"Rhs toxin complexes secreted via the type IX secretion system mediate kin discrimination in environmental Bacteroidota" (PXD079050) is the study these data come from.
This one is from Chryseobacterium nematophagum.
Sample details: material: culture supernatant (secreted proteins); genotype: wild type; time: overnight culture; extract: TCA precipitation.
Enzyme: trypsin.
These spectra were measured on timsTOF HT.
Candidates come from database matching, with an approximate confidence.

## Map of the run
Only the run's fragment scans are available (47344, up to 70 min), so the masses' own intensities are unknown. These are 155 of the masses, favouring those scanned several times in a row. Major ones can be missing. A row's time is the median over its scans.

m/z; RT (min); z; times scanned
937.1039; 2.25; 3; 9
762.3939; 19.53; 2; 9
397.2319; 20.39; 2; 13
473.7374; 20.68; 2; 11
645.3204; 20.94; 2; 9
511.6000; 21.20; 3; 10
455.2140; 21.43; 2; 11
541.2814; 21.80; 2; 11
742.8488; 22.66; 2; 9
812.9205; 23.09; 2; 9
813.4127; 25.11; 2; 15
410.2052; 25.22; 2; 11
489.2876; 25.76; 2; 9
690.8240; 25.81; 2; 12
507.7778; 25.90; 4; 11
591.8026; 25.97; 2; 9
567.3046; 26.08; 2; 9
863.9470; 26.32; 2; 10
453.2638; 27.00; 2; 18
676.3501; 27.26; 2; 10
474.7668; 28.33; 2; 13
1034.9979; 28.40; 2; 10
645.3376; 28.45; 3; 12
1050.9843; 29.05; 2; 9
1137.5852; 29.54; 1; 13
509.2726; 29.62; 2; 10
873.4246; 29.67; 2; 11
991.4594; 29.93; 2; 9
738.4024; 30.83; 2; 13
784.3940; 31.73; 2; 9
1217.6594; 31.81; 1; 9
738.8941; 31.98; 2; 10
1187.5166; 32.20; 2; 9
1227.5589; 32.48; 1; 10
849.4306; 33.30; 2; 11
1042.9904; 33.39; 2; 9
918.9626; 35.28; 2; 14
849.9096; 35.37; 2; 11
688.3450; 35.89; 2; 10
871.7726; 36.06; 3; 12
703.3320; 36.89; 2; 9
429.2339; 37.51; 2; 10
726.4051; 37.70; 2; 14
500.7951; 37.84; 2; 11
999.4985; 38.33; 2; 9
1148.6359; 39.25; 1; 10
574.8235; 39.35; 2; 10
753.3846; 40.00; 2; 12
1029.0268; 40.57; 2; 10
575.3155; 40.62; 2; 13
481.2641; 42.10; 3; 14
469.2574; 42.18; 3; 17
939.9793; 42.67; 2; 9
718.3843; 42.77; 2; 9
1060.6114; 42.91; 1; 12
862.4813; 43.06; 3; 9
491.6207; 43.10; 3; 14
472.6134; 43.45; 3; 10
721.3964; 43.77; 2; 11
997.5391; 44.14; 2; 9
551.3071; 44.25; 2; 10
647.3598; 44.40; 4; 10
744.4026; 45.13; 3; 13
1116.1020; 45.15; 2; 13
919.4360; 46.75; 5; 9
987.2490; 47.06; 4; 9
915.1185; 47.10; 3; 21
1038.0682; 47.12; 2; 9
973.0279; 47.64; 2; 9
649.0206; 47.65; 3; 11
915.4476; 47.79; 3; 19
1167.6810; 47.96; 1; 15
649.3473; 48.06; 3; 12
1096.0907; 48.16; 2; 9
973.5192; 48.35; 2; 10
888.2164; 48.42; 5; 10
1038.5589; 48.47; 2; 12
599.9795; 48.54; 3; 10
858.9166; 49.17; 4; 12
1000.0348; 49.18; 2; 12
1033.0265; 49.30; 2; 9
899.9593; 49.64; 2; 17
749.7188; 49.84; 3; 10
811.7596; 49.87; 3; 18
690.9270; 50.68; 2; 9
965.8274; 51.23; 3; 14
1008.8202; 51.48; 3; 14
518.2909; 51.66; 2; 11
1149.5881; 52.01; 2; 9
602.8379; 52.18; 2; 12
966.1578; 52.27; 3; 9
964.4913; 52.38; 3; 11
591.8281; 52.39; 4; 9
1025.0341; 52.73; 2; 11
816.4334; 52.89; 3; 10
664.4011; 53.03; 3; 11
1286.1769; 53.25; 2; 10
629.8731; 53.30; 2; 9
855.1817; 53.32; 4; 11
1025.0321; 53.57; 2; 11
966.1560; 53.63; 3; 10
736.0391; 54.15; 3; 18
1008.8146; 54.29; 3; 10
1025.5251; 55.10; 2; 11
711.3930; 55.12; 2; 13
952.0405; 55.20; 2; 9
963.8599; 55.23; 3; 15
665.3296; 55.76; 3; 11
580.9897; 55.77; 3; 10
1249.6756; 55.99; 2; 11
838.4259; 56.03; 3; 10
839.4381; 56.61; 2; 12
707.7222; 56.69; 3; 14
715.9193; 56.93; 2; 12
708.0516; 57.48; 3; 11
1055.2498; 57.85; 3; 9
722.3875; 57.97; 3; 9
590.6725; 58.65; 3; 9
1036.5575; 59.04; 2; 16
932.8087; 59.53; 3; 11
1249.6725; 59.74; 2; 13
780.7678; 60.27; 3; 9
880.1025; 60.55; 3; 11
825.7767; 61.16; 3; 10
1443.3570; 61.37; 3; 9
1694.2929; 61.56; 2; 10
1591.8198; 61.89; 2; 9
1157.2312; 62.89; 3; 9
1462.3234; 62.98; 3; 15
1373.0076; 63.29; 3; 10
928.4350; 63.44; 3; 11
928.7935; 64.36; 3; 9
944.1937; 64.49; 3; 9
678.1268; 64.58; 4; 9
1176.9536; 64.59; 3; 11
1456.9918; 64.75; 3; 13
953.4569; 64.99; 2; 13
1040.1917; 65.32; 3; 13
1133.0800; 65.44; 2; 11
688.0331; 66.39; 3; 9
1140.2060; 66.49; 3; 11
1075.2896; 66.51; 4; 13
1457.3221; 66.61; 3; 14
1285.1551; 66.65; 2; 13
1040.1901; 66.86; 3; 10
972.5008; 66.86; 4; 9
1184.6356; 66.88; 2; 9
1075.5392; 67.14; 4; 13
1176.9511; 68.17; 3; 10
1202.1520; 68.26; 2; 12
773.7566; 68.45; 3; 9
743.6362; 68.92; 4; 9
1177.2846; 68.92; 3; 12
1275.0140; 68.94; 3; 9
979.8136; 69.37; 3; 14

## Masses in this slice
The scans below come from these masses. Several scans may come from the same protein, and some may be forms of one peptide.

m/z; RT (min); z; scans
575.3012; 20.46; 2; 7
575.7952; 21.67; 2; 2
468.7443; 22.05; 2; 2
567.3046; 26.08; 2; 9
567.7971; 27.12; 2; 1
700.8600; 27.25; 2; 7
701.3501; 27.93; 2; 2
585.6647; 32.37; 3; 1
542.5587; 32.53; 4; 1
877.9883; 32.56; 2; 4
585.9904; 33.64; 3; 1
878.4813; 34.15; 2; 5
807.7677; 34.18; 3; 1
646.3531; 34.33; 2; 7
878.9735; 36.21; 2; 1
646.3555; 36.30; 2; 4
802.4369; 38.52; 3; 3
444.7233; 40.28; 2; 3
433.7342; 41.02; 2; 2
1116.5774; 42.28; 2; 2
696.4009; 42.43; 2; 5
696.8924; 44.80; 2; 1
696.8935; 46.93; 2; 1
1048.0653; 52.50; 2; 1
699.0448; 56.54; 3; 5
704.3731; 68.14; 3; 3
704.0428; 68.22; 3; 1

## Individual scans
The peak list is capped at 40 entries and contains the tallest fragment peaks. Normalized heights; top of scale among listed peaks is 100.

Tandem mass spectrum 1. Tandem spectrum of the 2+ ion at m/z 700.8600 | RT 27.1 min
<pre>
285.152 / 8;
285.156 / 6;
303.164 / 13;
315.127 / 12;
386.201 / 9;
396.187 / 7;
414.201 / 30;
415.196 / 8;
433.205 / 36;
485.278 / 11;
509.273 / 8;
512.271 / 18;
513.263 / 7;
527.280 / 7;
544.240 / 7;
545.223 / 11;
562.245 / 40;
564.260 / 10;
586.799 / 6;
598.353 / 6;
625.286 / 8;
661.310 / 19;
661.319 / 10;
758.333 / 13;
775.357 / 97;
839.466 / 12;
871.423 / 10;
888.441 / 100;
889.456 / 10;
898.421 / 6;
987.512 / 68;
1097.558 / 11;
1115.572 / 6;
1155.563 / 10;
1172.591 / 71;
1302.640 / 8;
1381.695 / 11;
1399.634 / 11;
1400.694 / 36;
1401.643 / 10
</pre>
Putative peptide: VEGQVINVEGNDK (0.99)
Protein: T9SS C-terminal target domain-containing protein (D1632_00030, A0A3M7LGI3)
Matched peaks:
| m/z | ion |
|---|---|
| 285.156 | int(GQV) |
| 315.127 | int(EGQ) |
| 386.201 | a4 |
| 396.187 | b4-H2O |
| 414.201 | b4 |
| 415.196 | y4-H2O |
| 433.205 | y4 |
| 513.263 | b5 |
| 544.240 | y5-H2O |
| 545.223 | y5-NH3 |
| 562.245 | y5 |
| 586.799 | y11++ |
| 661.319 | y6 |
| 758.333 | y7-NH3 |
| 775.357 | y7 |
| 839.466 | b8 |
| 871.423 | y8-NH3 |
| 888.441 | y8 |
| 987.512 | y9 |
| 1097.558 | y10-H2O |
| 1115.572 | y10 |
| 1155.563 | y11-NH3 |
| 1172.591 | y11 |
| 1400.694 | prec |

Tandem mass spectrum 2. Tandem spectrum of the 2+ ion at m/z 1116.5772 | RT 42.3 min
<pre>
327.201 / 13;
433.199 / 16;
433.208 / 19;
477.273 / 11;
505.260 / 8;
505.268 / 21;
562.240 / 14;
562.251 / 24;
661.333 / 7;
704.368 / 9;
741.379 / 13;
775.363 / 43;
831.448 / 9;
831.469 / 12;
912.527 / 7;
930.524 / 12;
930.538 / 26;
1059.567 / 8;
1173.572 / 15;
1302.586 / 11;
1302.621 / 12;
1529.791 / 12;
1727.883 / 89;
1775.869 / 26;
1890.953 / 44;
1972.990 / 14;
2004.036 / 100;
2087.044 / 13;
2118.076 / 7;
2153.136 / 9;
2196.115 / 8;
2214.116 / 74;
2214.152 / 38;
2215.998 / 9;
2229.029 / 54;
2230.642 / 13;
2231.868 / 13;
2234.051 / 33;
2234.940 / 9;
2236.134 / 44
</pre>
Compared with scan 1, this peptide measures about 831.43 Da heavier. The peaks in common include that scan's y4, y5 and y7. Shifted by that mass: scan 1's y11 to 2004.036 (y18 here).
Putative peptide: LDIYPTKVEGQ[+0.9840]VINVEGNDK (0.95)
Protein: T9SS C-terminal target domain-containing protein (D1632_00030, A0A3M7LGI3)
Matched peaks:
| m/z | ion |
|---|---|
| 433.208 | y4 |
| 477.273 | a4 |
| 505.268 | b4 |
| 562.251 | y5 |
| 775.363 | y7 |
| 831.469 | b7 |
| 912.527 | b8-H2O |
| 930.524 | b8 |
| 1059.567 | b9 |
| 1173.572 | y11 |
| 1302.621 | y12 |
| 1529.791 | y14 |
| 1727.883 | y16 |
| 1890.953 | y17 |
| 2004.036 | y18 |

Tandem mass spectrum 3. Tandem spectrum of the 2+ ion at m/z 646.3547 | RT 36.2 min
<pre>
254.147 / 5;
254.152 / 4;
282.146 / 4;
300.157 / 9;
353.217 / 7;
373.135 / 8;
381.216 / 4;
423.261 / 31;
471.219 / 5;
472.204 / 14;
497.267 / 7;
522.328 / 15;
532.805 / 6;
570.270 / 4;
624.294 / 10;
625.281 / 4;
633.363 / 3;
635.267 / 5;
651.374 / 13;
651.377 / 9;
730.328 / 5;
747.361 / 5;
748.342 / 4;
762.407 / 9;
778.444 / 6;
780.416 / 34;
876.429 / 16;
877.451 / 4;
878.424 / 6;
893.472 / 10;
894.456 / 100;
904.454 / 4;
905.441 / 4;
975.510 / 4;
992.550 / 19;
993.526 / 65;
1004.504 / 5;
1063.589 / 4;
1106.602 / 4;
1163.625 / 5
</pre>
Putative peptide: EGIVNQQ[+0.9840]VYLK (0.75)
Protein: T9SS C-terminal target domain-containing protein (D1632_00030, A0A3M7LGI3), if the peptide is right
Matched peaks:
| m/z | ion |
|---|---|
| 282.146 | b3-H2O |
| 300.157 | b3 |
| 381.216 | b4-H2O |
| 423.261 | y3 |
| 471.219 | int(VNQQ[+0.9840]) |
| 522.328 | y4 |
| 624.294 | b6-NH3 |
| 651.374 | y5 |
| 762.407 | y6-NH3 |
| 893.472 | y7 |
| 975.510 | y8-NH3 |
| 992.550 | y8 |

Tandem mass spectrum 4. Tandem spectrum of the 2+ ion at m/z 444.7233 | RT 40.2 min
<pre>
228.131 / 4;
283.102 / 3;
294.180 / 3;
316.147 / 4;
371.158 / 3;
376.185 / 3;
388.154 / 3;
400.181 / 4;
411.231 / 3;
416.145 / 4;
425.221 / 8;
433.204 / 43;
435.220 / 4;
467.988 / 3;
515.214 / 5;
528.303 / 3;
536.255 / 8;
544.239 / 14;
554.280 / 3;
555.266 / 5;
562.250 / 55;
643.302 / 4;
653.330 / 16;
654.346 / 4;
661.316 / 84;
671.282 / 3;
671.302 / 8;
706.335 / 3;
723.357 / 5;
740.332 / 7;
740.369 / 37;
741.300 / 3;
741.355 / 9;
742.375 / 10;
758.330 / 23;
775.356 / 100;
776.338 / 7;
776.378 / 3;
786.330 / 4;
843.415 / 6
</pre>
Relative to scan 1, the neutral mass is about 512.27 Da lighter. Recurring here: scan 1's y4, y5, y6 and y7.
Putative peptide: INVEGNDK (0.99)
Protein: T9SS C-terminal target domain-containing protein (D1632_00030, A0A3M7LGI3)
Matched peaks:
| m/z | ion |
|---|---|
| 228.131 | b2 |
| 376.185 | y3 |
| 400.181 | int(NVEG) |
| 433.204 | y4 |
| 544.239 | y5-H2O |
| 562.250 | y5 |
| 643.302 | y6-H2O |
| 661.316 | y6 |
| 758.330 | y7-NH3 |
| 775.356 | y7 |

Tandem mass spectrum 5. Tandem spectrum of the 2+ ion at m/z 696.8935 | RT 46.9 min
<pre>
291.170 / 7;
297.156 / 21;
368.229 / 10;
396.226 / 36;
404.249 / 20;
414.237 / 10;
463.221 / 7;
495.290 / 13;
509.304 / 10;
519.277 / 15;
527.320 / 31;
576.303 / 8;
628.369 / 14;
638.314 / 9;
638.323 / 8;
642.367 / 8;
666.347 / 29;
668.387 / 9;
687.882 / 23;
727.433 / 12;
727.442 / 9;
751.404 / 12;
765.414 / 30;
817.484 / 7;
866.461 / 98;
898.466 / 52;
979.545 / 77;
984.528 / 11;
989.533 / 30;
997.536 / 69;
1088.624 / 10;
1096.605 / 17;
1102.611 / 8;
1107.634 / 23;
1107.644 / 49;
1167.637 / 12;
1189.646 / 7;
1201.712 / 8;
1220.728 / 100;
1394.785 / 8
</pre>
Putative peptide: GN[+0.9840]LKLTVFDISGK (0.95)
Protein: T9SS C-terminal target domain-containing protein (D1632_00030, A0A3M7LGI3)
Matched peaks:
| m/z | ion |
|---|---|
| 291.170 | y3 |
| 396.226 | b4-H2O |
| 404.249 | y4 |
| 414.237 | b4 |
| 463.221 | int(TVFD) |
| 509.304 | b5-H2O |
| 519.277 | y5 |
| 527.320 | b5 |
| 628.369 | b6 |
| 666.347 | y6 |
| 668.387 | y12++ |
| 687.882 | prec-H2O++ |
| 727.433 | b7 |
| 765.414 | y7 |
| 866.461 | y8 |
| 979.545 | y9 |
| 989.533 | b9 |
| 1102.611 | b10 |
| 1107.644 | y10 |
| 1189.646 | b11 |
| 1220.728 | y11 |

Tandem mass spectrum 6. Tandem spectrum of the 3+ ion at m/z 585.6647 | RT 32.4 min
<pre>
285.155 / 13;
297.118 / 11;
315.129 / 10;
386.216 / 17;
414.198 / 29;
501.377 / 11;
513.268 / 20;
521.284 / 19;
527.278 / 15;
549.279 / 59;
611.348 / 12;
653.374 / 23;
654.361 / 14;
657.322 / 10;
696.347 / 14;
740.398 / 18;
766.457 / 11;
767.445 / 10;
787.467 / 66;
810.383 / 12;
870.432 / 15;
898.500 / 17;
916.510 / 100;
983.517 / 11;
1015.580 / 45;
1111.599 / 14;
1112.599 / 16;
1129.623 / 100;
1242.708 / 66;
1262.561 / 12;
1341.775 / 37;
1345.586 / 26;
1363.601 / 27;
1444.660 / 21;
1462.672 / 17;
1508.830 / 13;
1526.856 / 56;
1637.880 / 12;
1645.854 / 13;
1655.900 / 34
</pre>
Compared with scan 1, this peptide measures about 354.27 Da heavier. Recurring here: that scan's b4 and b5. Moved by the same mass: that scan's y4 to 787.467 (y7 here), y5 to 916.510 (y8 here), y6 to 1015.580 (y9 here), y7 to 1129.623 (y10 here), y8 to 1242.708 (y11 here).
Putative peptide: VEGQVINVEGNDKILK (0.99)
Protein: T9SS C-terminal target domain-containing protein (D1632_00030, A0A3M7LGI3)
Matched peaks:
| m/z | ion |
|---|---|
| 285.155 | int(GQV) |
| 297.118 | int(EGQ-H2O) |
| 315.129 | int(EGQ) |
| 414.198 | b4 |
| 501.377 | y4 |
| 513.268 | b5 |
| 740.398 | b7 |
| 787.467 | y7 |
| 898.500 | y8-H2O |
| 916.510 | y8 |
| 1015.580 | y9 |
| 1112.599 | y10-NH3 |
| 1129.623 | y10 |
| 1242.708 | y11 |
| 1341.775 | y12 |
| 1526.856 | y14 |
| 1637.880 | y15-H2O |
| 1655.900 | y15 |

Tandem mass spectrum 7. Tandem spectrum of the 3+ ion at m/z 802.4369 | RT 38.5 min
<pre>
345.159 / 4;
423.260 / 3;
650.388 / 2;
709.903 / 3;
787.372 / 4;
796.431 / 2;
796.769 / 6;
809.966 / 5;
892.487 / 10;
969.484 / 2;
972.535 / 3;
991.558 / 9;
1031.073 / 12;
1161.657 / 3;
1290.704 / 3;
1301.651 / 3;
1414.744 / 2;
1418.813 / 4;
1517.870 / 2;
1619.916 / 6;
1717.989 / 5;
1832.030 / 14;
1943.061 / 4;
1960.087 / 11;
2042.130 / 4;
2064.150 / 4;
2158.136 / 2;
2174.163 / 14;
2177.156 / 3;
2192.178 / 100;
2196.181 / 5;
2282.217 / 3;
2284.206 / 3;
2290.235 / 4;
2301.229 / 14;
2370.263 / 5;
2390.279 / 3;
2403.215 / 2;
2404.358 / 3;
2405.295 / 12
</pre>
Putative peptide: NVMTQNVTVKEGIVNQQVYLK (0.99)
Protein: T9SS C-terminal target domain-containing protein (D1632_00030, A0A3M7LGI3)
Matched peaks:
| m/z | ion |
|---|---|
| 345.159 | b3 |
| 423.260 | y3 |
| 650.388 | y5 |
| 709.903 | y12++ |
| 787.372 | b7 |
| 796.431 | prec-H2O+++ |
| 796.769 | prec-NH3+++ |
| 809.966 | y14++ |
| 892.487 | y7 |
| 969.484 | b9-H2O |
| 991.558 | y8 |
| 1031.073 | y18++ |
| 1161.657 | y10 |
| 1290.704 | y11 |
| 1301.651 | b12 |
| 1414.744 | b13 |
| 1418.813 | y12 |
| 1517.870 | y13 |
| 1717.989 | y15 |
| 1832.030 | y16 |
| 1943.061 | y17-NH3 |
| 1960.087 | y17 |
| 2174.163 | y19-H2O |
| 2192.178 | y19 |
| 2405.295 | prec |

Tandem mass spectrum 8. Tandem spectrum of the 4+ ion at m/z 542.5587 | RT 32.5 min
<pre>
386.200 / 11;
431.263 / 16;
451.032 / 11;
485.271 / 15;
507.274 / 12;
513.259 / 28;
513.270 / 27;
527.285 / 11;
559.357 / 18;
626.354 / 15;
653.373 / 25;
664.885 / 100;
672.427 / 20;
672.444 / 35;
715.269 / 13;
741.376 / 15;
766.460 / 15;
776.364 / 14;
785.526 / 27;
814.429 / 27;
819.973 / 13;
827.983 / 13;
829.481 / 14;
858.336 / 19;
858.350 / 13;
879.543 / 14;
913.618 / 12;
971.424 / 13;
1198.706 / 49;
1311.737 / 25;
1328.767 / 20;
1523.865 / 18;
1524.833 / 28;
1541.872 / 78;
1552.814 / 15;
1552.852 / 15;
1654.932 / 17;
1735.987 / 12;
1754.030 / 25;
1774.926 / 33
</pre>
Relative to scan 6, the neutral mass is about 412.23 Da heavier. Recurring here: scan 6's b5. Moved by the same mass: scan 6's y4 to 913.618 (y8 here), y8 to 1328.767 (y12 here), y10 to 1541.872 (y14 here), y12 to 1754.030 (y16 here).
Putative peptide: VEGQVINVEGNDKILKGNLK (0.90)
Protein: T9SS C-terminal target domain-containing protein (D1632_00030, A0A3M7LGI3)
Matched peaks:
| m/z | ion |
|---|---|
| 431.263 | y4 |
| 485.271 | a5 |
| 513.270 | b5 |
| 559.357 | y5 |
| 626.354 | b6 |
| 664.885 | y12++ |
| 672.444 | y6 |
| 785.526 | y7 |
| 827.983 | y15++ |
| 913.618 | y8 |
| 1311.737 | y12-NH3 |
| 1328.767 | y12 |
| 1523.865 | y14-H2O |
| 1524.833 | y14-NH3 |
| 1541.872 | y14 |
| 1754.030 | y16 |

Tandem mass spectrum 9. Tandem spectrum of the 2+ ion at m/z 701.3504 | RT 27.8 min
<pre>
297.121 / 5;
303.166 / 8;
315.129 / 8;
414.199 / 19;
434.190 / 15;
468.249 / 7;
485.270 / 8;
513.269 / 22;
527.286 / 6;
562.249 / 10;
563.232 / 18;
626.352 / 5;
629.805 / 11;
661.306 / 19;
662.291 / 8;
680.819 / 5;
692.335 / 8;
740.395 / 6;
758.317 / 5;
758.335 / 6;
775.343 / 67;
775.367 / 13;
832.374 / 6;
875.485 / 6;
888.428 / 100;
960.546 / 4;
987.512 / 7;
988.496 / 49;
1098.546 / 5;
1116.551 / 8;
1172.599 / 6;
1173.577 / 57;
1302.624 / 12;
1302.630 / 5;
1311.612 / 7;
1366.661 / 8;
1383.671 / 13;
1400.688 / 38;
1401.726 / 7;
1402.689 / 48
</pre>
Against scan 1, this peptide measures about 0.98 Da heavier. Shared peaks include scan 1's b4 and b5. Moved by the same mass: scan 1's y4 to 434.190, y5 to 563.232, y9 to 988.496, y10 to 1116.551, y11 to 1173.577.
Putative peptide: VEGQVINVEGN[+0.9840]DK (0.95)
Protein: T9SS C-terminal target domain-containing protein (D1632_00030, A0A3M7LGI3)
Matched peaks:
| m/z | ion |
|---|---|
| 297.121 | int(EGQ-H2O) |
| 315.129 | int(EGQ) |
| 414.199 | b4 |
| 434.190 | y4 |
| 485.270 | a5 |
| 513.269 | b5 |
| 563.232 | y5 |
| 626.352 | b6 |
| 740.395 | b7 |
| 758.335 | y7-H2O |
| 988.496 | y9 |
| 1098.546 | y10-H2O |
| 1116.551 | y10 |
| 1173.577 | y11 |
| 1302.624 | y12 |

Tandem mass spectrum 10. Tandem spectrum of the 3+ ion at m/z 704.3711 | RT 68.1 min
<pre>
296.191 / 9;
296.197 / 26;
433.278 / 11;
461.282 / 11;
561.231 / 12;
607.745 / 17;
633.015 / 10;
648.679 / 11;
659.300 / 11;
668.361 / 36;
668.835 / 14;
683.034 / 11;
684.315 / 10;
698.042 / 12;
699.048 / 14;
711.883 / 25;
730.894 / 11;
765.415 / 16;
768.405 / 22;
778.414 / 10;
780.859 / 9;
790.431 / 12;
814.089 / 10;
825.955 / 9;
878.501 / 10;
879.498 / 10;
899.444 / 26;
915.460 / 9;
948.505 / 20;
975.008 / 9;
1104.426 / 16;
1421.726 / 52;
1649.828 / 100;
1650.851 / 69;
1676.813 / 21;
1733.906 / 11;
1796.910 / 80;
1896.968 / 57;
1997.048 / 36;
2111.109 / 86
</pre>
Putative peptide: LTVFDISGKNVM[+15.9949]TQ[+0.9840]NVTVK (0.35); alternatively LTVFDISGKNVM[+15.9949]TQN[+0.9840]VTVK (0.35)
Protein: T9SS C-terminal target domain-containing protein (D1632_00030, A0A3M7LGI3), if the peptide is right
Matched peaks for the first candidate:
| m/z | ion |
|---|---|
| 296.197 | b3-H2O |
| 433.278 | a4 |
| 461.282 | b4 |
| 668.361 | y12++ |
| 768.405 | y14++ |
| 790.431 | y7 |
| 899.444 | y16++ |
| 1650.851 | y15 |
| 1733.906 | y16-CH4SO |
| 1896.968 | y17 |
| 2111.109 | prec |

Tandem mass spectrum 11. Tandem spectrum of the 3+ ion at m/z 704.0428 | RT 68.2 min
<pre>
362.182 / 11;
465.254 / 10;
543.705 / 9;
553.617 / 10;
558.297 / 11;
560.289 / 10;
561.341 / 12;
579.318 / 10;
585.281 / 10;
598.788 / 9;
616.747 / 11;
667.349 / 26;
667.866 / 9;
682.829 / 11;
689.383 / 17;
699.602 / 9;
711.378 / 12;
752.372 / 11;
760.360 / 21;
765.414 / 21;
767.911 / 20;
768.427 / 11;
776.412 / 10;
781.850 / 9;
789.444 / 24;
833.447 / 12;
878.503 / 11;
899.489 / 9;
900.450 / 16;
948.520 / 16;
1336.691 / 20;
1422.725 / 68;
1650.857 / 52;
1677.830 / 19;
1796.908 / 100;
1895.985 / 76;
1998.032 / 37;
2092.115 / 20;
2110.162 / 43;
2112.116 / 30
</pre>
Putative peptide: LTVFDISGKNVM[+15.9949]TQNVTVK (0.90)
Protein: T9SS C-terminal target domain-containing protein (D1632_00030, A0A3M7LGI3)
Matched peaks:
| m/z | ion |
|---|---|
| 558.297 | b5-H2O |
| 579.318 | b11-NH3++ |
| 667.866 | y12++ |
| 689.383 | b6 |
| 711.378 | y13++ |
| 767.911 | y14++ |
| 776.412 | b7 |
| 789.444 | y7 |
| 833.447 | b8 |
| 1422.725 | b13 |
| 1796.908 | y16 |
| 1895.985 | y17 |

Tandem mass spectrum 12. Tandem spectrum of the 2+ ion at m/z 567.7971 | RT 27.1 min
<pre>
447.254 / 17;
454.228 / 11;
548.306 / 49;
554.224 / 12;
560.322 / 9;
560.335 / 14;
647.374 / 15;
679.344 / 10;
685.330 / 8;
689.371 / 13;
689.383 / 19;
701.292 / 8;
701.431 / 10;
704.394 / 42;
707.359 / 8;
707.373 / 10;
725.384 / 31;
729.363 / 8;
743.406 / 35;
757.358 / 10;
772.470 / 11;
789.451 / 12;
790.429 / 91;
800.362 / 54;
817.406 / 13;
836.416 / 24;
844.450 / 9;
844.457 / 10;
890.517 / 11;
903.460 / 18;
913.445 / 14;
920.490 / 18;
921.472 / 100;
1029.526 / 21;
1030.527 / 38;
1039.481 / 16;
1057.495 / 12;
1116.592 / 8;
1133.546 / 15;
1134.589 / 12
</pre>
Putative peptide: NVMTQ[+0.9840]NVTVK (0.85)
Protein: T9SS C-terminal target domain-containing protein (D1632_00030, A0A3M7LGI3)
Matched peaks:
| m/z | ion |
|---|---|
| 560.335 | y5 |
| 689.383 | y6 |
| 790.429 | y7 |
| 903.460 | y8-H2O |
| 921.472 | y8 |
| 1134.589 | prec |

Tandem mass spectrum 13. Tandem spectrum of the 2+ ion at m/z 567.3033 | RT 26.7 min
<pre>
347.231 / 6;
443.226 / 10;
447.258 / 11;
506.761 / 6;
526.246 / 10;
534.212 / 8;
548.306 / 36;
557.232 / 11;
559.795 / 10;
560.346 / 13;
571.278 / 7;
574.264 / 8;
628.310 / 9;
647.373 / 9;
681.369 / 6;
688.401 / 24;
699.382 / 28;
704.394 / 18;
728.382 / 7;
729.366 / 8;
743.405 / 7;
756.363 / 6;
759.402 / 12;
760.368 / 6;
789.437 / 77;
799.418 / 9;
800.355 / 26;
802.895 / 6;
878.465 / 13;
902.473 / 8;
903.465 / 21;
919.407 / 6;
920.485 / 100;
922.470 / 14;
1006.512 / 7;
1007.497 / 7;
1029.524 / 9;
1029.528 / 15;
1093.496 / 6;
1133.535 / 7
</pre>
Compared with scan 12, the neutral mass is about 0.99 Da lighter. The peaks in common include scan 12's y5. Shifted by that mass: scan 12's y6 to 688.401, y7 to 789.437, y8 to 920.485.
Putative peptide: NVMTQNVTVK (0.99)
Protein: T9SS C-terminal target domain-containing protein (D1632_00030, A0A3M7LGI3)
Matched peaks:
| m/z | ion |
|---|---|
| 347.231 | y3 |
| 443.226 | int(TQNV) |
| 557.232 | b5-NH3 |
| 560.346 | y5 |
| 574.264 | b5 |
| 688.401 | y6 |
| 789.437 | y7 |
| 902.473 | y8-H2O |
| 903.465 | y8-NH3 |
| 920.485 | y8 |

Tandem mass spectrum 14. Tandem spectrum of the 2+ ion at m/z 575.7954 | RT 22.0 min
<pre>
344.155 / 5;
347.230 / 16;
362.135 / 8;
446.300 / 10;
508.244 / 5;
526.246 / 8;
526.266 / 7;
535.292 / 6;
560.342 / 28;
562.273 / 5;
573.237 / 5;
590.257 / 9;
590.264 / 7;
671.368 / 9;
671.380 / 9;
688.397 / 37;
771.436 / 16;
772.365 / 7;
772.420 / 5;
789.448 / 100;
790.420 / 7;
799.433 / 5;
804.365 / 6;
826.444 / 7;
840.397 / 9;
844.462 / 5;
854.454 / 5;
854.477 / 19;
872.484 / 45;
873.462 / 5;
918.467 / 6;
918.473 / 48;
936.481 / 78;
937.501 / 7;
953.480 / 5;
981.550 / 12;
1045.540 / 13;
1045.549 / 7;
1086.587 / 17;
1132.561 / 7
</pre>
Against scan 13, the neutral mass is about 16.98 Da heavier. Shared peaks include scan 13's y3, y5, y6 and y7.
Putative peptide: N[+0.9840]VM[+15.9949]TQNVTVK (0.95)
Protein: T9SS C-terminal target domain-containing protein (D1632_00030, A0A3M7LGI3)
Matched peaks:
| m/z | ion |
|---|---|
| 344.155 | int(TQN) |
| 347.230 | y3 |
| 362.135 | b3 |
| 446.300 | y4 |
| 560.342 | y5 |
| 573.237 | b5-H2O |
| 671.368 | y6-NH3 |
| 688.397 | y6 |
| 771.436 | y7-H2O |
| 772.420 | y7-NH3 |
| 789.448 | y7 |
| 804.365 | b7 |
| 872.484 | y8-CH4SO |
| 918.473 | y8-H2O |
| 936.481 | y8 |

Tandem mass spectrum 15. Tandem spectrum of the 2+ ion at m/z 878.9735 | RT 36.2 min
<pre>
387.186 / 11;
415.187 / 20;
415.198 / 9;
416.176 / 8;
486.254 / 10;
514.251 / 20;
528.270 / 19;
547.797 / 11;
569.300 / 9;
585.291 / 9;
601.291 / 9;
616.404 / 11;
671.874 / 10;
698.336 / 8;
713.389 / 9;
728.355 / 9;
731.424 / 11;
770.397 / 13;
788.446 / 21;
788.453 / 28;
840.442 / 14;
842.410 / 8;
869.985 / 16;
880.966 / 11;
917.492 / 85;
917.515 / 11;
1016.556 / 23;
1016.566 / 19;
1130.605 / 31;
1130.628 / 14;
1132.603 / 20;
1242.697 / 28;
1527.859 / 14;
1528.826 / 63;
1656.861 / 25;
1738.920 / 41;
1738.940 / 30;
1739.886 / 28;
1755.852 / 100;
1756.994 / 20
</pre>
Putative peptide: VEGQ[+0.9840]VINVEGN[+0.9840]DKILK (0.98)
Protein: T9SS C-terminal target domain-containing protein (D1632_00030, A0A3M7LGI3)
Matched peaks:
| m/z | ion |
|---|---|
| 387.186 | a4 |
| 415.187 | b4 |
| 416.176 | int(GN[+0.9840]DK) |
| 486.254 | a5 |
| 514.251 | b5 |
| 616.404 | y5 |
| 671.874 | y12++ |
| 731.424 | y6 |
| 788.453 | y7 |
| 840.442 | b8 |
| 917.492 | y8 |
| 1016.566 | y9 |
| 1130.605 | y10 |
| 1528.826 | y14 |

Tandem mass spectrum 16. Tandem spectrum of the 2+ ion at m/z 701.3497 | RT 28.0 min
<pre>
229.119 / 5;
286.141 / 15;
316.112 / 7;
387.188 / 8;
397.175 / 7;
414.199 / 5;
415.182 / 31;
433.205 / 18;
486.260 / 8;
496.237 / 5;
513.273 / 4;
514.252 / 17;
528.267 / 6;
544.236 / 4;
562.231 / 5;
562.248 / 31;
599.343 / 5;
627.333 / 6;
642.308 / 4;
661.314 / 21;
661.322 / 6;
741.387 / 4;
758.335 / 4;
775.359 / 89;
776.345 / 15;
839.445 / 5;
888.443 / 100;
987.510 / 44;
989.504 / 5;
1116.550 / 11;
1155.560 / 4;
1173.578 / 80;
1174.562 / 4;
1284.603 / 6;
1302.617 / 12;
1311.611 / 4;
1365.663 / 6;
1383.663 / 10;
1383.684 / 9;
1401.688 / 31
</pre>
Same precursor as scan 9 and at about the same time. A modification may sit on another residue here, which would move the fragments between the two sites. Shared peaks include scan 9's y10, y11 and y12.
Putative peptide: VEGQ[+0.9840]VINVEGNDK (0.99)
Protein: T9SS C-terminal target domain-containing protein (D1632_00030, A0A3M7LGI3)
Matched peaks:
| m/z | ion |
|---|---|
| 229.119 | b2 |
| 286.141 | b3 |
| 316.112 | int(EGQ[+0.9840]) |
| 387.188 | a4 |
| 397.175 | b4-H2O |
| 415.182 | b4 |
| 433.205 | y4 |
| 486.260 | a5 |
| 496.237 | b5-H2O |
| 514.252 | b5 |
| 544.236 | y5-H2O |
| 562.248 | y5 |
| 599.343 | a6 |
| 627.333 | b6 |
| 661.314 | y6 |
| 741.387 | b7 |
| 758.335 | y7-NH3 |
| 775.359 | y7 |
| 888.443 | y8 |
| 987.510 | y9 |
| 1116.550 | y10 |
| 1155.560 | y11-H2O |
| 1173.578 | y11 |
| 1284.603 | y12-H2O |
| 1302.617 | y12 |
| 1401.688 | prec |

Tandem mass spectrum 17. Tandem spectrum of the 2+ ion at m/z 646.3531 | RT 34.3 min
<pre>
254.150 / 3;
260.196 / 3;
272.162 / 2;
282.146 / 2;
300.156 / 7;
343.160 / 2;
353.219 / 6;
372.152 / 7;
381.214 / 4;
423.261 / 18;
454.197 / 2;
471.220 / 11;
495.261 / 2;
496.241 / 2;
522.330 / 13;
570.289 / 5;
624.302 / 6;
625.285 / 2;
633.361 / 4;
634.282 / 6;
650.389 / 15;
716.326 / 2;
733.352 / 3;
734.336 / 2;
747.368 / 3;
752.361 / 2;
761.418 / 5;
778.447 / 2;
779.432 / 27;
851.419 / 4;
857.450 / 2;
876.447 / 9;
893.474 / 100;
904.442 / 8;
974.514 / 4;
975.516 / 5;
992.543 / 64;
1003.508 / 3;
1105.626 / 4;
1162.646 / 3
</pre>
Putative peptide: EGIVNQ[+0.9840]QVYLK (0.98)
Protein: T9SS C-terminal target domain-containing protein (D1632_00030, A0A3M7LGI3)
Matched peaks:
| m/z | ion |
|---|---|
| 260.196 | y2 |
| 272.162 | a3 |
| 282.146 | b3-H2O |
| 300.156 | b3 |
| 343.160 | int(VNQ[+0.9840]) |
| 372.152 | int(NQ[+0.9840]Q) |
| 381.214 | b4-H2O |
| 423.261 | y3 |
| 471.220 | int(VNQ[+0.9840]Q) |
| 495.261 | b5-H2O |
| 496.241 | b5-NH3 |
| 522.330 | y4 |
| 624.302 | b6-H2O |
| 625.285 | b6-NH3 |
| 633.361 | y5-NH3 |
| 650.389 | y5 |
| 752.361 | b7-H2O |
| 779.432 | y6 |
| 851.419 | b8-H2O |
| 876.447 | y7-NH3 |
| 893.474 | y7 |
| 975.516 | y8-NH3 |
| 992.543 | y8 |
| 1105.626 | y9 |
| 1162.646 | y10 |

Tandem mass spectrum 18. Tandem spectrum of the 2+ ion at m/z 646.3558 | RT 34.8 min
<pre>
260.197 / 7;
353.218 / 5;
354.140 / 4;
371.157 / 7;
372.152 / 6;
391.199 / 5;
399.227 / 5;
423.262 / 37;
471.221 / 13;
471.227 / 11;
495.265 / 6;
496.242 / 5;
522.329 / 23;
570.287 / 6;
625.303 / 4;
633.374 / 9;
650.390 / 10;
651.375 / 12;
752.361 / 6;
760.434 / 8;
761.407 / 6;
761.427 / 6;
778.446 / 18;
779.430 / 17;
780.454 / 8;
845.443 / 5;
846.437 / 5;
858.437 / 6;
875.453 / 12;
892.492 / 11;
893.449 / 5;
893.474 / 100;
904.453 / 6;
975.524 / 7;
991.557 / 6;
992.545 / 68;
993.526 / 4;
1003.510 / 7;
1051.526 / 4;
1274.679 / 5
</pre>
The same precursor as scan 17 and at about the same time. A modification may sit on another residue here, which would move the fragments between the two sites. Shared peaks include scan 17's y2, y3, y4, y5, y7 and y8.
Putative peptide: EGIVN[+0.9840]QQVYLK (0.55); alternatively EGIVNQQVYLK isolated at M+1 (0.20); alternatively EGIVNQQ[+0.9840]VYLK (0.10); alternatively EGIVNQ[+0.9840]QVYLK (0.10)
Protein: T9SS C-terminal target domain-containing protein (D1632_00030, A0A3M7LGI3)
Matched peaks for the first candidate:
| m/z | ion |
|---|---|
| 260.197 | y2 |
| 372.152 | int(N[+0.9840]QQ) |
| 391.199 | int(QVY) |
| 399.227 | b4 |
| 423.262 | y3 |
| 471.221 | int(VN[+0.9840]QQ) |
| 496.242 | b5-H2O |
| 522.329 | y4 |
| 650.390 | y5 |
| 752.361 | b7-H2O |
| 761.427 | y6-NH3 |
| 778.446 | y6 |
| 893.474 | y7 |
| 975.524 | y8-NH3 |
| 992.545 | y8 |

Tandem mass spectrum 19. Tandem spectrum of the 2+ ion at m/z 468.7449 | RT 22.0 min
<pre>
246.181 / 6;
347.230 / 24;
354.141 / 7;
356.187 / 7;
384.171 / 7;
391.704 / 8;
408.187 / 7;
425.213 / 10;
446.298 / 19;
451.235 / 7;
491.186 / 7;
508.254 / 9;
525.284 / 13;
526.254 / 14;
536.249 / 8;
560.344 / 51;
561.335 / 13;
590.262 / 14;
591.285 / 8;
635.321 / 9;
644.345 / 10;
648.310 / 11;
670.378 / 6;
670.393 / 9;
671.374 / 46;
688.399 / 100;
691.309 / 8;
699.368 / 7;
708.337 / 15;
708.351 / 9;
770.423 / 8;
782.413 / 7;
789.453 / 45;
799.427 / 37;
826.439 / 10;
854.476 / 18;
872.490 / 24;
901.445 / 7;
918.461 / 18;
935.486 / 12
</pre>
Relative to scan 13, this peptide measures about 197.12 Da lighter. Shared peaks include scan 13's y3, y5, y6 and y7.
Putative peptide: M[+15.9949]TQNVTVK (0.99)
Protein: T9SS C-terminal target domain-containing protein (D1632_00030, A0A3M7LGI3)
Matched peaks:
| m/z | ion |
|---|---|
| 246.181 | y2 |
| 347.230 | y3 |
| 446.298 | y4 |
| 560.344 | y5 |
| 590.262 | b5 |
| 670.393 | y6-H2O |
| 671.374 | y6-NH3 |
| 688.399 | y6 |
| 691.309 | b6 |
| 789.453 | y7 |

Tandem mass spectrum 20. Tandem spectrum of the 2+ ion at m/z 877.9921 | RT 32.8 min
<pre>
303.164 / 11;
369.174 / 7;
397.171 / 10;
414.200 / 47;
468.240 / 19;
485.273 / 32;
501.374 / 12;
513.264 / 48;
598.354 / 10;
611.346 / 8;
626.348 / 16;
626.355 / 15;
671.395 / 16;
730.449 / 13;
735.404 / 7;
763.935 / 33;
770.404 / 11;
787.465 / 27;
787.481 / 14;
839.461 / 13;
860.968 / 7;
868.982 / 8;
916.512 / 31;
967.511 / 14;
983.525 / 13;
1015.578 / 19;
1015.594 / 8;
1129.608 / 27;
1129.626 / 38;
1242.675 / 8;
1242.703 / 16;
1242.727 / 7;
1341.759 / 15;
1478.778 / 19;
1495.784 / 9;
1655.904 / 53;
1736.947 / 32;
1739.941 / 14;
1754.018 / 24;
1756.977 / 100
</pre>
Same neutral mass as scan 6, at another charge and at about the same time. Recurring here: that scan's y4, y7, y8, y9, y10, y11, y12 and y15.
Putative peptide: VEGQVINVEGNDKILK (0.99)
Protein: T9SS C-terminal target domain-containing protein (D1632_00030, A0A3M7LGI3)
Matched peaks:
| m/z | ion |
|---|---|
| 397.171 | b4-NH3 |
| 414.200 | b4 |
| 485.273 | a5 |
| 501.374 | y4 |
| 513.264 | b5 |
| 598.354 | a6 |
| 626.348 | b6 |
| 671.395 | y12++ |
| 730.449 | y6 |
| 763.935 | y14++ |
| 787.465 | y7 |
| 839.461 | b8 |
| 868.982 | prec-H2O++ |
| 916.512 | y8 |
| 1015.578 | y9 |
| 1129.626 | y10 |
| 1242.703 | y11 |
| 1341.759 | y12 |
| 1495.784 | b14 |
| 1655.904 | y15 |

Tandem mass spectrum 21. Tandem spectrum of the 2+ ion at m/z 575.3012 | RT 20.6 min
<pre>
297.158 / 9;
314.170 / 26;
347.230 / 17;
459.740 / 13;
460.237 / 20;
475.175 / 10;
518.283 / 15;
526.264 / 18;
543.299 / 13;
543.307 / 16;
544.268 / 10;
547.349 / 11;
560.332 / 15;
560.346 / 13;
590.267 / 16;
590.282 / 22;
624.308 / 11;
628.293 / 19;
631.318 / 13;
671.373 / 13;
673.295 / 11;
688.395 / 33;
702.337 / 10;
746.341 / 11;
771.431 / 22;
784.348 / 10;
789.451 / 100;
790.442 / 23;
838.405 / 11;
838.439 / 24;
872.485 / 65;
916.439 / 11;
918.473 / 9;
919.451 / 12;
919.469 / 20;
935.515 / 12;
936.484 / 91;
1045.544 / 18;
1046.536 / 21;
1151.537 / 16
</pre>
Relative to scan 14, the neutral mass is about 0.99 Da lighter. The peaks in common include scan 14's y3, y5, y6, y7 and y8.
Putative peptide: NVM[+15.9949]TQNVTVK (0.99)
Protein: T9SS C-terminal target domain-containing protein (D1632_00030, A0A3M7LGI3)
Matched peaks:
| m/z | ion |
|---|---|
| 297.158 | b3-CH4SO |
| 347.230 | y3 |
| 459.740 | y8-H2O++ |
| 460.237 | y8-NH3++ |
| 518.283 | y9++ |
| 526.264 | b5-CH4SO |
| 543.307 | y5-NH3 |
| 560.346 | y5 |
| 590.267 | b5 |
| 671.373 | y6-NH3 |
| 688.395 | y6 |
| 771.431 | y7-H2O |
| 789.451 | y7 |
| 872.485 | y8-CH4SO |
| 918.473 | y8-H2O |
| 919.451 | y8-NH3 |
| 936.484 | y8 |

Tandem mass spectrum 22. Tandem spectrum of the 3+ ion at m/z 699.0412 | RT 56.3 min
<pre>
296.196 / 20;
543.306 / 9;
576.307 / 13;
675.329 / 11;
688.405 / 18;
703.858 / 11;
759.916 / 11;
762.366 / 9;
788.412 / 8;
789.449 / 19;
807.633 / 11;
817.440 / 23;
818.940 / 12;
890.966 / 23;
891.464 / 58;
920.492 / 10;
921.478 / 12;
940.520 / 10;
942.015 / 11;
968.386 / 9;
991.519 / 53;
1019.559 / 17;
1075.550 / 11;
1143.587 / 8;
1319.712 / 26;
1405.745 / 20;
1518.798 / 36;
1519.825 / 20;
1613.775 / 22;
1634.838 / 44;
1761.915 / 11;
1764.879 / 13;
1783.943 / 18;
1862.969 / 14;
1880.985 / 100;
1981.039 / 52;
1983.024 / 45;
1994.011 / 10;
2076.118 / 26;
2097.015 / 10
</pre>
Compared with scan 14, the neutral mass is about 944.53 Da heavier. Recurring here: that scan's y6 and y7. Shifted by that mass: scan 14's y8 to 1880.985 (y17 here).
Putative peptide: LTVFDISGKN[+0.9840]VMTQNVTVK (0.80); alternatively LTVFDISGKNVMTQNVTVK isolated at M+1 (0.15)
Protein: T9SS C-terminal target domain-containing protein (D1632_00030, A0A3M7LGI3)
Matched peaks for the first candidate:
| m/z | ion |
|---|---|
| 296.196 | b3-H2O |
| 576.307 | b5 |
| 688.405 | y6 |
| 789.449 | y7 |
| 891.464 | y16++ |
| 920.492 | y8 |
| 991.519 | y18++ |
| 1019.559 | y9 |
| 1319.712 | y12 |
| 1519.825 | y14 |
| 1634.838 | y15 |
| 1764.879 | y16-NH3 |
| 1862.969 | y17-H2O |
| 1880.985 | y17 |

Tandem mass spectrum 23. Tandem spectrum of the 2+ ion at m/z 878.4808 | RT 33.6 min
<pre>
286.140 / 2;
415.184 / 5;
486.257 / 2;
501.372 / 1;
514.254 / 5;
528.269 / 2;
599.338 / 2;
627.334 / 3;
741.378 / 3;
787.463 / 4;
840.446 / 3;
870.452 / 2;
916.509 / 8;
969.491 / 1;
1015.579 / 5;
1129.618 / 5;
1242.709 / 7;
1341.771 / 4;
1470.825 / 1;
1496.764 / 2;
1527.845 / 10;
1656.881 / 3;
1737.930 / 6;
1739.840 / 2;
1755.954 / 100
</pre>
Relative to scan 15, this peptide measures about 0.99 Da lighter. The peaks in common include scan 15's b4, b5 and b8. Moved by the same mass: scan 15's y7 to 787.463, y8 to 916.509, y9 to 1015.579, y10 to 1129.618, y14 to 1527.845.
Putative peptide: VEGQ[+0.9840]VINVEGNDKILK (0.99)
Protein: T9SS C-terminal target domain-containing protein (D1632_00030, A0A3M7LGI3)
Matched peaks:
| m/z | ion |
|---|---|
| 286.140 | b3 |
| 415.184 | b4 |
| 486.257 | a5 |
| 501.372 | y4 |
| 514.254 | b5 |
| 599.338 | a6 |
| 627.334 | b6 |
| 741.378 | b7 |
| 787.463 | y7 |
| 840.446 | b8 |
| 916.509 | y8 |
| 969.491 | b9 |
| 1015.579 | y9 |
| 1129.618 | y10 |
| 1242.709 | y11 |
| 1341.771 | y12 |
| 1470.825 | y13 |
| 1496.764 | b14 |
| 1527.845 | y14 |
| 1656.881 | y15 |
| 1755.954 | prec |

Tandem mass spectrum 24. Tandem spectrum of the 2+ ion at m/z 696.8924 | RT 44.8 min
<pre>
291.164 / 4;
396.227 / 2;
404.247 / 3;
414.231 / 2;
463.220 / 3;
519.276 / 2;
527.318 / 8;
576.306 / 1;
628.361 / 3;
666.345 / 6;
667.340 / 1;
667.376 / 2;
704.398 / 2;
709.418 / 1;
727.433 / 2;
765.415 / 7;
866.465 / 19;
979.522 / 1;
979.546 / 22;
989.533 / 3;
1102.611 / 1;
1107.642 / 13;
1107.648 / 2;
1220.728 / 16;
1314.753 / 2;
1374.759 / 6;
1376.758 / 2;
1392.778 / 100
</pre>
Same precursor as scan 5, but 2 min earlier. Recurring here: that scan's y4, y5, y6, y7, y8, y9, y10 and y11.
Putative peptide: GN[+0.9840]LKLTVFDISGK (0.95)
Protein: T9SS C-terminal target domain-containing protein (D1632_00030, A0A3M7LGI3)
Matched peaks:
| m/z | ion |
|---|---|
| 291.164 | y3 |
| 396.227 | b4-H2O |
| 404.247 | y4 |
| 414.231 | b4 |
| 463.220 | int(TVFD) |
| 519.276 | y5 |
| 527.318 | b5 |
| 628.361 | b6 |
| 666.345 | y6 |
| 709.418 | b7-H2O |
| 727.433 | b7 |
| 765.415 | y7 |
| 866.465 | y8 |
| 979.546 | y9 |
| 989.533 | b9 |
| 1102.611 | b10 |
| 1107.642 | y10 |
| 1220.728 | y11 |
| 1392.778 | prec |

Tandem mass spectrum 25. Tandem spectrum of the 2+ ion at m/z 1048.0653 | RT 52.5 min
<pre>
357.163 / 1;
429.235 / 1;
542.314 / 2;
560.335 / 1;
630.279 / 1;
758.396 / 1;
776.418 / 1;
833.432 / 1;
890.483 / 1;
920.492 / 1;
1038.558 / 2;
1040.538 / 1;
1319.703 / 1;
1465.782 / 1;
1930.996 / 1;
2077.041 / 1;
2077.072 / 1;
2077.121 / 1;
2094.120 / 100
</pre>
Putative peptide: LTVFDISGKN[+0.9840]VMTQNVTVK (0.45); alternatively LTVFDISGKNVMTQ[+0.9840]NVTVK (0.05)
Protein: T9SS C-terminal target domain-containing protein (D1632_00030, A0A3M7LGI3), if the peptide is right
Matched peaks for the first candidate:
| m/z | ion |
|---|---|
| 560.335 | y5 |
| 758.396 | b7-H2O |
| 776.418 | b7 |
| 833.432 | b8 |
| 920.492 | y8 |
| 1319.703 | y12 |
| 1930.996 | b18-H2O |

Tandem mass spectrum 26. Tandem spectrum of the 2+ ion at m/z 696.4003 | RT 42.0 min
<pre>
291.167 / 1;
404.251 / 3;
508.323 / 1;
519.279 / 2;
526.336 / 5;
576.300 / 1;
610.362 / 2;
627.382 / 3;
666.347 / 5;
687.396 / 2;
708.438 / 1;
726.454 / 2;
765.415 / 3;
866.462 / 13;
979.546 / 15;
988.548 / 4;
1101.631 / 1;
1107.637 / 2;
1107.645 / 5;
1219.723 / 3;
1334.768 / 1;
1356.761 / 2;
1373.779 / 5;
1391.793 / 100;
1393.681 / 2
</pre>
Relative to scan 24, this peptide measures about 0.98 Da lighter. The peaks in common include that scan's y3, y4, y5, y6, y7, y8, y9 and y10. Shifted by that mass: scan 24's b5 to 526.336, b6 to 627.382, b7 to 726.454, b9 to 988.548, b10 to 1101.631.
Putative peptide: GNLKLTVFDISGK (0.99)
Protein: T9SS C-terminal target domain-containing protein (D1632_00030, A0A3M7LGI3)
Matched peaks:
| m/z | ion |
|---|---|
| 291.167 | y3 |
| 404.251 | y4 |
| 508.323 | b5-H2O |
| 519.279 | y5 |
| 526.336 | b5 |
| 610.362 | b6-NH3 |
| 627.382 | b6 |
| 666.347 | y6 |
| 687.396 | prec-H2O++ |
| 708.438 | b7-H2O |
| 726.454 | b7 |
| 765.415 | y7 |
| 866.462 | y8 |
| 979.546 | y9 |
| 988.548 | b9 |
| 1101.631 | b10 |
| 1107.637 | y10 |
| 1334.768 | y12 |
| 1391.793 | prec |

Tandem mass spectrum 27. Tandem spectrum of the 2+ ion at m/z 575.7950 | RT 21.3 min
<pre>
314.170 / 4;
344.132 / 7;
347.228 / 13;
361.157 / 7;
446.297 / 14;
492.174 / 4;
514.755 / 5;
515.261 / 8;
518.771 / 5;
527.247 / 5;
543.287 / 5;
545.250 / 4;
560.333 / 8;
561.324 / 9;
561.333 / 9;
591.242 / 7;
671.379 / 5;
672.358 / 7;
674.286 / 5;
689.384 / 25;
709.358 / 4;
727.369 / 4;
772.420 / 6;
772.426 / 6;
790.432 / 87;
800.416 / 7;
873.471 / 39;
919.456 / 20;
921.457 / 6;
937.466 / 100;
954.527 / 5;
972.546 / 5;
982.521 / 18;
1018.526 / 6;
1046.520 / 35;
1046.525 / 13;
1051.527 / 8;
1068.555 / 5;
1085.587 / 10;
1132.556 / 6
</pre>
Against scan 21, the neutral mass is about 0.99 Da heavier. The peaks in common include scan 21's y3. Moved by the same mass, divided by the ion's charge: scan 21's y5 to 561.324, y6 to 689.384, y7 to 790.432, y8 to 937.466, y9++ to 518.771.
Putative peptide: NVM[+15.9949]TQN[+0.9840]VTVK (0.70); alternatively NVM[+15.9949]TQ[+0.9840]NVTVK (0.30)
Protein: T9SS C-terminal target domain-containing protein (D1632_00030, A0A3M7LGI3)
Matched peaks for the first candidate:
| m/z | ion |
|---|---|
| 344.132 | b3-NH3 |
| 347.228 | y3 |
| 361.157 | b3 |
| 446.297 | y4 |
| 492.174 | int(M[+15.9949]TQN[+0.9840]) |
| 518.771 | y9++ |
| 561.324 | y5 |
| 671.379 | y6-H2O |
| 672.358 | y6-NH3 |
| 689.384 | y6 |
| 772.420 | y7-H2O |
| 790.432 | y7 |
| 873.471 | y8-CH4SO |
| 919.456 | y8-H2O |
| 937.466 | y8 |
| 1018.526 | y9-H2O |

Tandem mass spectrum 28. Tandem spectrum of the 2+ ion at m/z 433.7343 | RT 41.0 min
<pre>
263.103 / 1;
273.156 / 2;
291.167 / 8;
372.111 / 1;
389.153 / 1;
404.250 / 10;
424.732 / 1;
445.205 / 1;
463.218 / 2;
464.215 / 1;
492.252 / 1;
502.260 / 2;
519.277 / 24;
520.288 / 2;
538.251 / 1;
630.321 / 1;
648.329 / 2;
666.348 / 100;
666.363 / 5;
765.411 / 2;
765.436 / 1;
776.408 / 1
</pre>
Compared with scan 26, the neutral mass is about 525.33 Da lighter. Recurring here: scan 26's y3, y4, y5, y6 and y7. Shifted by that mass: that scan's b9 to 463.218 (b4 here).
Putative peptide: TVFDISGK (0.99)
Protein: T9SS C-terminal target domain-containing protein (D1632_00030, A0A3M7LGI3)
Matched peaks:
| m/z | ion |
|---|---|
| 263.103 | int(FD) |
| 273.156 | y3-H2O |
| 291.167 | y3 |
| 404.250 | y4 |
| 424.732 | prec-H2O++ |
| 445.205 | b4-H2O |
| 463.218 | b4 |
| 519.277 | y5 |
| 648.329 | y6-H2O |
| 666.348 | y6 |
| 765.411 | y7 |

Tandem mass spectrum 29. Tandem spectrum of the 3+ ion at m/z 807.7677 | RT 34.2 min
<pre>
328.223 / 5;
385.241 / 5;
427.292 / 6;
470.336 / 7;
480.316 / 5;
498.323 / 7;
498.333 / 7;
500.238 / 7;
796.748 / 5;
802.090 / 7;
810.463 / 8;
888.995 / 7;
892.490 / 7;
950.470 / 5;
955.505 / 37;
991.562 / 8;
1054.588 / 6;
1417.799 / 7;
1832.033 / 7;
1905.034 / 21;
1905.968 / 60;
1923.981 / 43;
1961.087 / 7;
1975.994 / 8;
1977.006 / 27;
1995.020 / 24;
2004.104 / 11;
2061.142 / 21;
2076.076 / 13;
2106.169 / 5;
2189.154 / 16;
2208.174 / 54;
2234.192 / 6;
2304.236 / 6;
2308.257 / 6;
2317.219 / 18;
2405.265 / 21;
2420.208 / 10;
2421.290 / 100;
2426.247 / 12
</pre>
Against scan 7, this peptide measures about 15.99 Da heavier. The peaks in common include scan 7's y7, y8 and y16. Shifted by that mass: scan 7's y19 to 2208.174.
Putative peptide: NVM[+15.9949]TQNVTVKEGIVNQQVYLK (0.90)
Protein: T9SS C-terminal target domain-containing protein (D1632_00030, A0A3M7LGI3)
Matched peaks:
| m/z | ion |
|---|---|
| 802.090 | prec-NH3+++ |
| 892.490 | y7 |
| 991.562 | y8 |
| 1832.033 | y16 |
| 2061.142 | y18 |
| 2208.174 | y19 |
| 2421.290 | prec |

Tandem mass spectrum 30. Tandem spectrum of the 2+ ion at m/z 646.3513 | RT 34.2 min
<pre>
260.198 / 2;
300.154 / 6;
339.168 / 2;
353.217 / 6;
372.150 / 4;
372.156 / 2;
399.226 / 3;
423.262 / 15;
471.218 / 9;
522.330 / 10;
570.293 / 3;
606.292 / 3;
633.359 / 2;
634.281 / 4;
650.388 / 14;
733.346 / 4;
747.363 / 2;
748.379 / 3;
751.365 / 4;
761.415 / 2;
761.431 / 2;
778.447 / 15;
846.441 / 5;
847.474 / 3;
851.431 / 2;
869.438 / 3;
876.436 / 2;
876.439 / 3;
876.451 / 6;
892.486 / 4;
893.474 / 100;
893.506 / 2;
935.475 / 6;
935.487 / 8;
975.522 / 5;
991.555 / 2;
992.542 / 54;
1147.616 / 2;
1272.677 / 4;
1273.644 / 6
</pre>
Same precursor as scan 17 and at about the same time. A modification may sit on another residue here, which would move the fragments between the two sites. Shared peaks include scan 17's b3, y2, y3, y4, y5, y7 and y8.
Putative peptide: EGIVN[+0.9840]QQVYLK (0.95)
Protein: T9SS C-terminal target domain-containing protein (D1632_00030, A0A3M7LGI3)
Matched peaks:
| m/z | ion |
|---|---|
| 260.198 | y2 |
| 300.154 | b3 |
| 372.150 | int(N[+0.9840]QQ) |
| 399.226 | b4 |
| 423.262 | y3 |
| 471.218 | int(VN[+0.9840]QQ) |
| 522.330 | y4 |
| 633.359 | y5-NH3 |
| 650.388 | y5 |
| 761.415 | y6-NH3 |
| 778.447 | y6 |
| 851.431 | b8-H2O |
| 869.438 | b8 |
| 876.451 | y7-NH3 |
| 893.474 | y7 |
| 975.522 | y8-NH3 |
| 992.542 | y8 |

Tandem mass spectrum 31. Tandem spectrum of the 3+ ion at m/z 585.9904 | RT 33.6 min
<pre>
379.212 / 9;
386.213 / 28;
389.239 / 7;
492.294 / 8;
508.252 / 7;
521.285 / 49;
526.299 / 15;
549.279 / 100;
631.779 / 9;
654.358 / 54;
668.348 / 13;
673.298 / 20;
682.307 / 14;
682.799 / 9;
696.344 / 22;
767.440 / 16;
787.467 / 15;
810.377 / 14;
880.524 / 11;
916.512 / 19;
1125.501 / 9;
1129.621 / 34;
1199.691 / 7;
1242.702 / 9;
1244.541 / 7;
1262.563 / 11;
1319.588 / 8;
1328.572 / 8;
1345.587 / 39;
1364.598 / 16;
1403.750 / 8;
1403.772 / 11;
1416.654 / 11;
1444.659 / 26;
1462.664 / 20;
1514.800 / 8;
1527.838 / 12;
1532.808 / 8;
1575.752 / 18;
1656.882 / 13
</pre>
The same neutral mass as scan 23, at another charge and at about the same time. Shared peaks include that scan's y7, y8, y10, y11, y14 and y15.
Putative peptide: VEGQ[+0.9840]VINVEGNDKILK (0.60); alternatively VEGQVINVEGNDKILK isolated at M+1 (0.25)
Protein: T9SS C-terminal target domain-containing protein (D1632_00030, A0A3M7LGI3)
Matched peaks for the first candidate:
| m/z | ion |
|---|---|
| 787.467 | y7 |
| 916.512 | y8 |
| 1129.621 | y10 |
| 1242.702 | y11 |
| 1527.838 | y14 |
| 1656.882 | y15 |

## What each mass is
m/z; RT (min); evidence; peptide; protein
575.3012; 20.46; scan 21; NVM[+15.9949]TQNVTVK; T9SS C-terminal target domain-containing protein (A0A3M7LGI3)
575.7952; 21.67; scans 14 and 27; N[+0.9840]VM[+15.9949]TQNVTVK; T9SS C-terminal target domain-containing protein (A0A3M7LGI3)
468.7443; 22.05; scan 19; M[+15.9949]TQNVTVK; T9SS C-terminal target domain-containing protein (A0A3M7LGI3)
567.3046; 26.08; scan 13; NVMTQNVTVK; T9SS C-terminal target domain-containing protein (A0A3M7LGI3)
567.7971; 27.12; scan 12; NVMTQ[+0.9840]NVTVK; T9SS C-terminal target domain-containing protein (A0A3M7LGI3)
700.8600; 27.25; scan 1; VEGQVINVEGNDK; T9SS C-terminal target domain-containing protein (A0A3M7LGI3)
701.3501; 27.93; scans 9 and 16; VEGQ[+0.9840]VINVEGNDK; T9SS C-terminal target domain-containing protein (A0A3M7LGI3)
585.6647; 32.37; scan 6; VEGQVINVEGNDKILK; T9SS C-terminal target domain-containing protein (A0A3M7LGI3)
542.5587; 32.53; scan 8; VEGQVINVEGNDKILKGNLK; T9SS C-terminal target domain-containing protein (A0A3M7LGI3)
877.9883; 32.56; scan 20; VEGQVINVEGNDKILK; T9SS C-terminal target domain-containing protein (A0A3M7LGI3)
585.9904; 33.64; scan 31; VEGQ[+0.9840]VINVEGNDKILK (uncertain); T9SS C-terminal target domain-containing protein (A0A3M7LGI3)
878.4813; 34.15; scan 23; VEGQ[+0.9840]VINVEGNDKILK; T9SS C-terminal target domain-containing protein (A0A3M7LGI3)
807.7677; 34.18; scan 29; NVM[+15.9949]TQNVTVKEGIVNQQVYLK; T9SS C-terminal target domain-containing protein (A0A3M7LGI3)
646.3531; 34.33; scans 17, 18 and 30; EGIVNQ[+0.9840]QVYLK; T9SS C-terminal target domain-containing protein (A0A3M7LGI3)
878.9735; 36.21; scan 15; VEGQ[+0.9840]VINVEGN[+0.9840]DKILK; T9SS C-terminal target domain-containing protein (A0A3M7LGI3)
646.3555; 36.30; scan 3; EGIVNQQ[+0.9840]VYLK (uncertain); T9SS C-terminal target domain-containing protein (A0A3M7LGI3), if the peptide is right
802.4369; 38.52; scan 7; NVMTQNVTVKEGIVNQQVYLK; T9SS C-terminal target domain-containing protein (A0A3M7LGI3)
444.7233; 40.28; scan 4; INVEGNDK; T9SS C-terminal target domain-containing protein (A0A3M7LGI3)
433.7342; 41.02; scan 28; TVFDISGK; T9SS C-terminal target domain-containing protein (A0A3M7LGI3)
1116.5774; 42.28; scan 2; LDIYPTKVEGQ[+0.9840]VINVEGNDK; T9SS C-terminal target domain-containing protein (A0A3M7LGI3)
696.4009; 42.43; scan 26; GNLKLTVFDISGK; T9SS C-terminal target domain-containing protein (A0A3M7LGI3)
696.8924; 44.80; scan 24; GN[+0.9840]LKLTVFDISGK; T9SS C-terminal target domain-containing protein (A0A3M7LGI3)
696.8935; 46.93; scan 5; GN[+0.9840]LKLTVFDISGK; T9SS C-terminal target domain-containing protein (A0A3M7LGI3)
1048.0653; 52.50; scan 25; LTVFDISGKN[+0.9840]VMTQNVTVK (only a guess); T9SS C-terminal target domain-containing protein (A0A3M7LGI3), if the peptide is right
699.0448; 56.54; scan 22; LTVFDISGKN[+0.9840]VMTQNVTVK (uncertain); T9SS C-terminal target domain-containing protein (A0A3M7LGI3)
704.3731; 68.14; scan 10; LTVFDISGKNVM[+15.9949]TQ[+0.9840]NVTVK (only a guess); T9SS C-terminal target domain-containing protein (A0A3M7LGI3), if the peptide is right
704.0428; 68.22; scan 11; LTVFDISGKNVM[+15.9949]TQNVTVK; T9SS C-terminal target domain-containing protein (A0A3M7LGI3)

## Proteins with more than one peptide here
- Scans 1, 2, 4, 5, 6, 7, 8, 9, 11, 12, 13, 14, 15, 16, 17, 18, 19, 20, 21, 22, 23, 24, 26, 27, 28, 29, 30 and 31: 12 peptides of T9SS C-terminal target domain-containing protein (D1632_00030, A0A3M7LGI3). These scans cover residues 304-360 of its 388 residues. Scans 3, 10 and 25 may belong here too.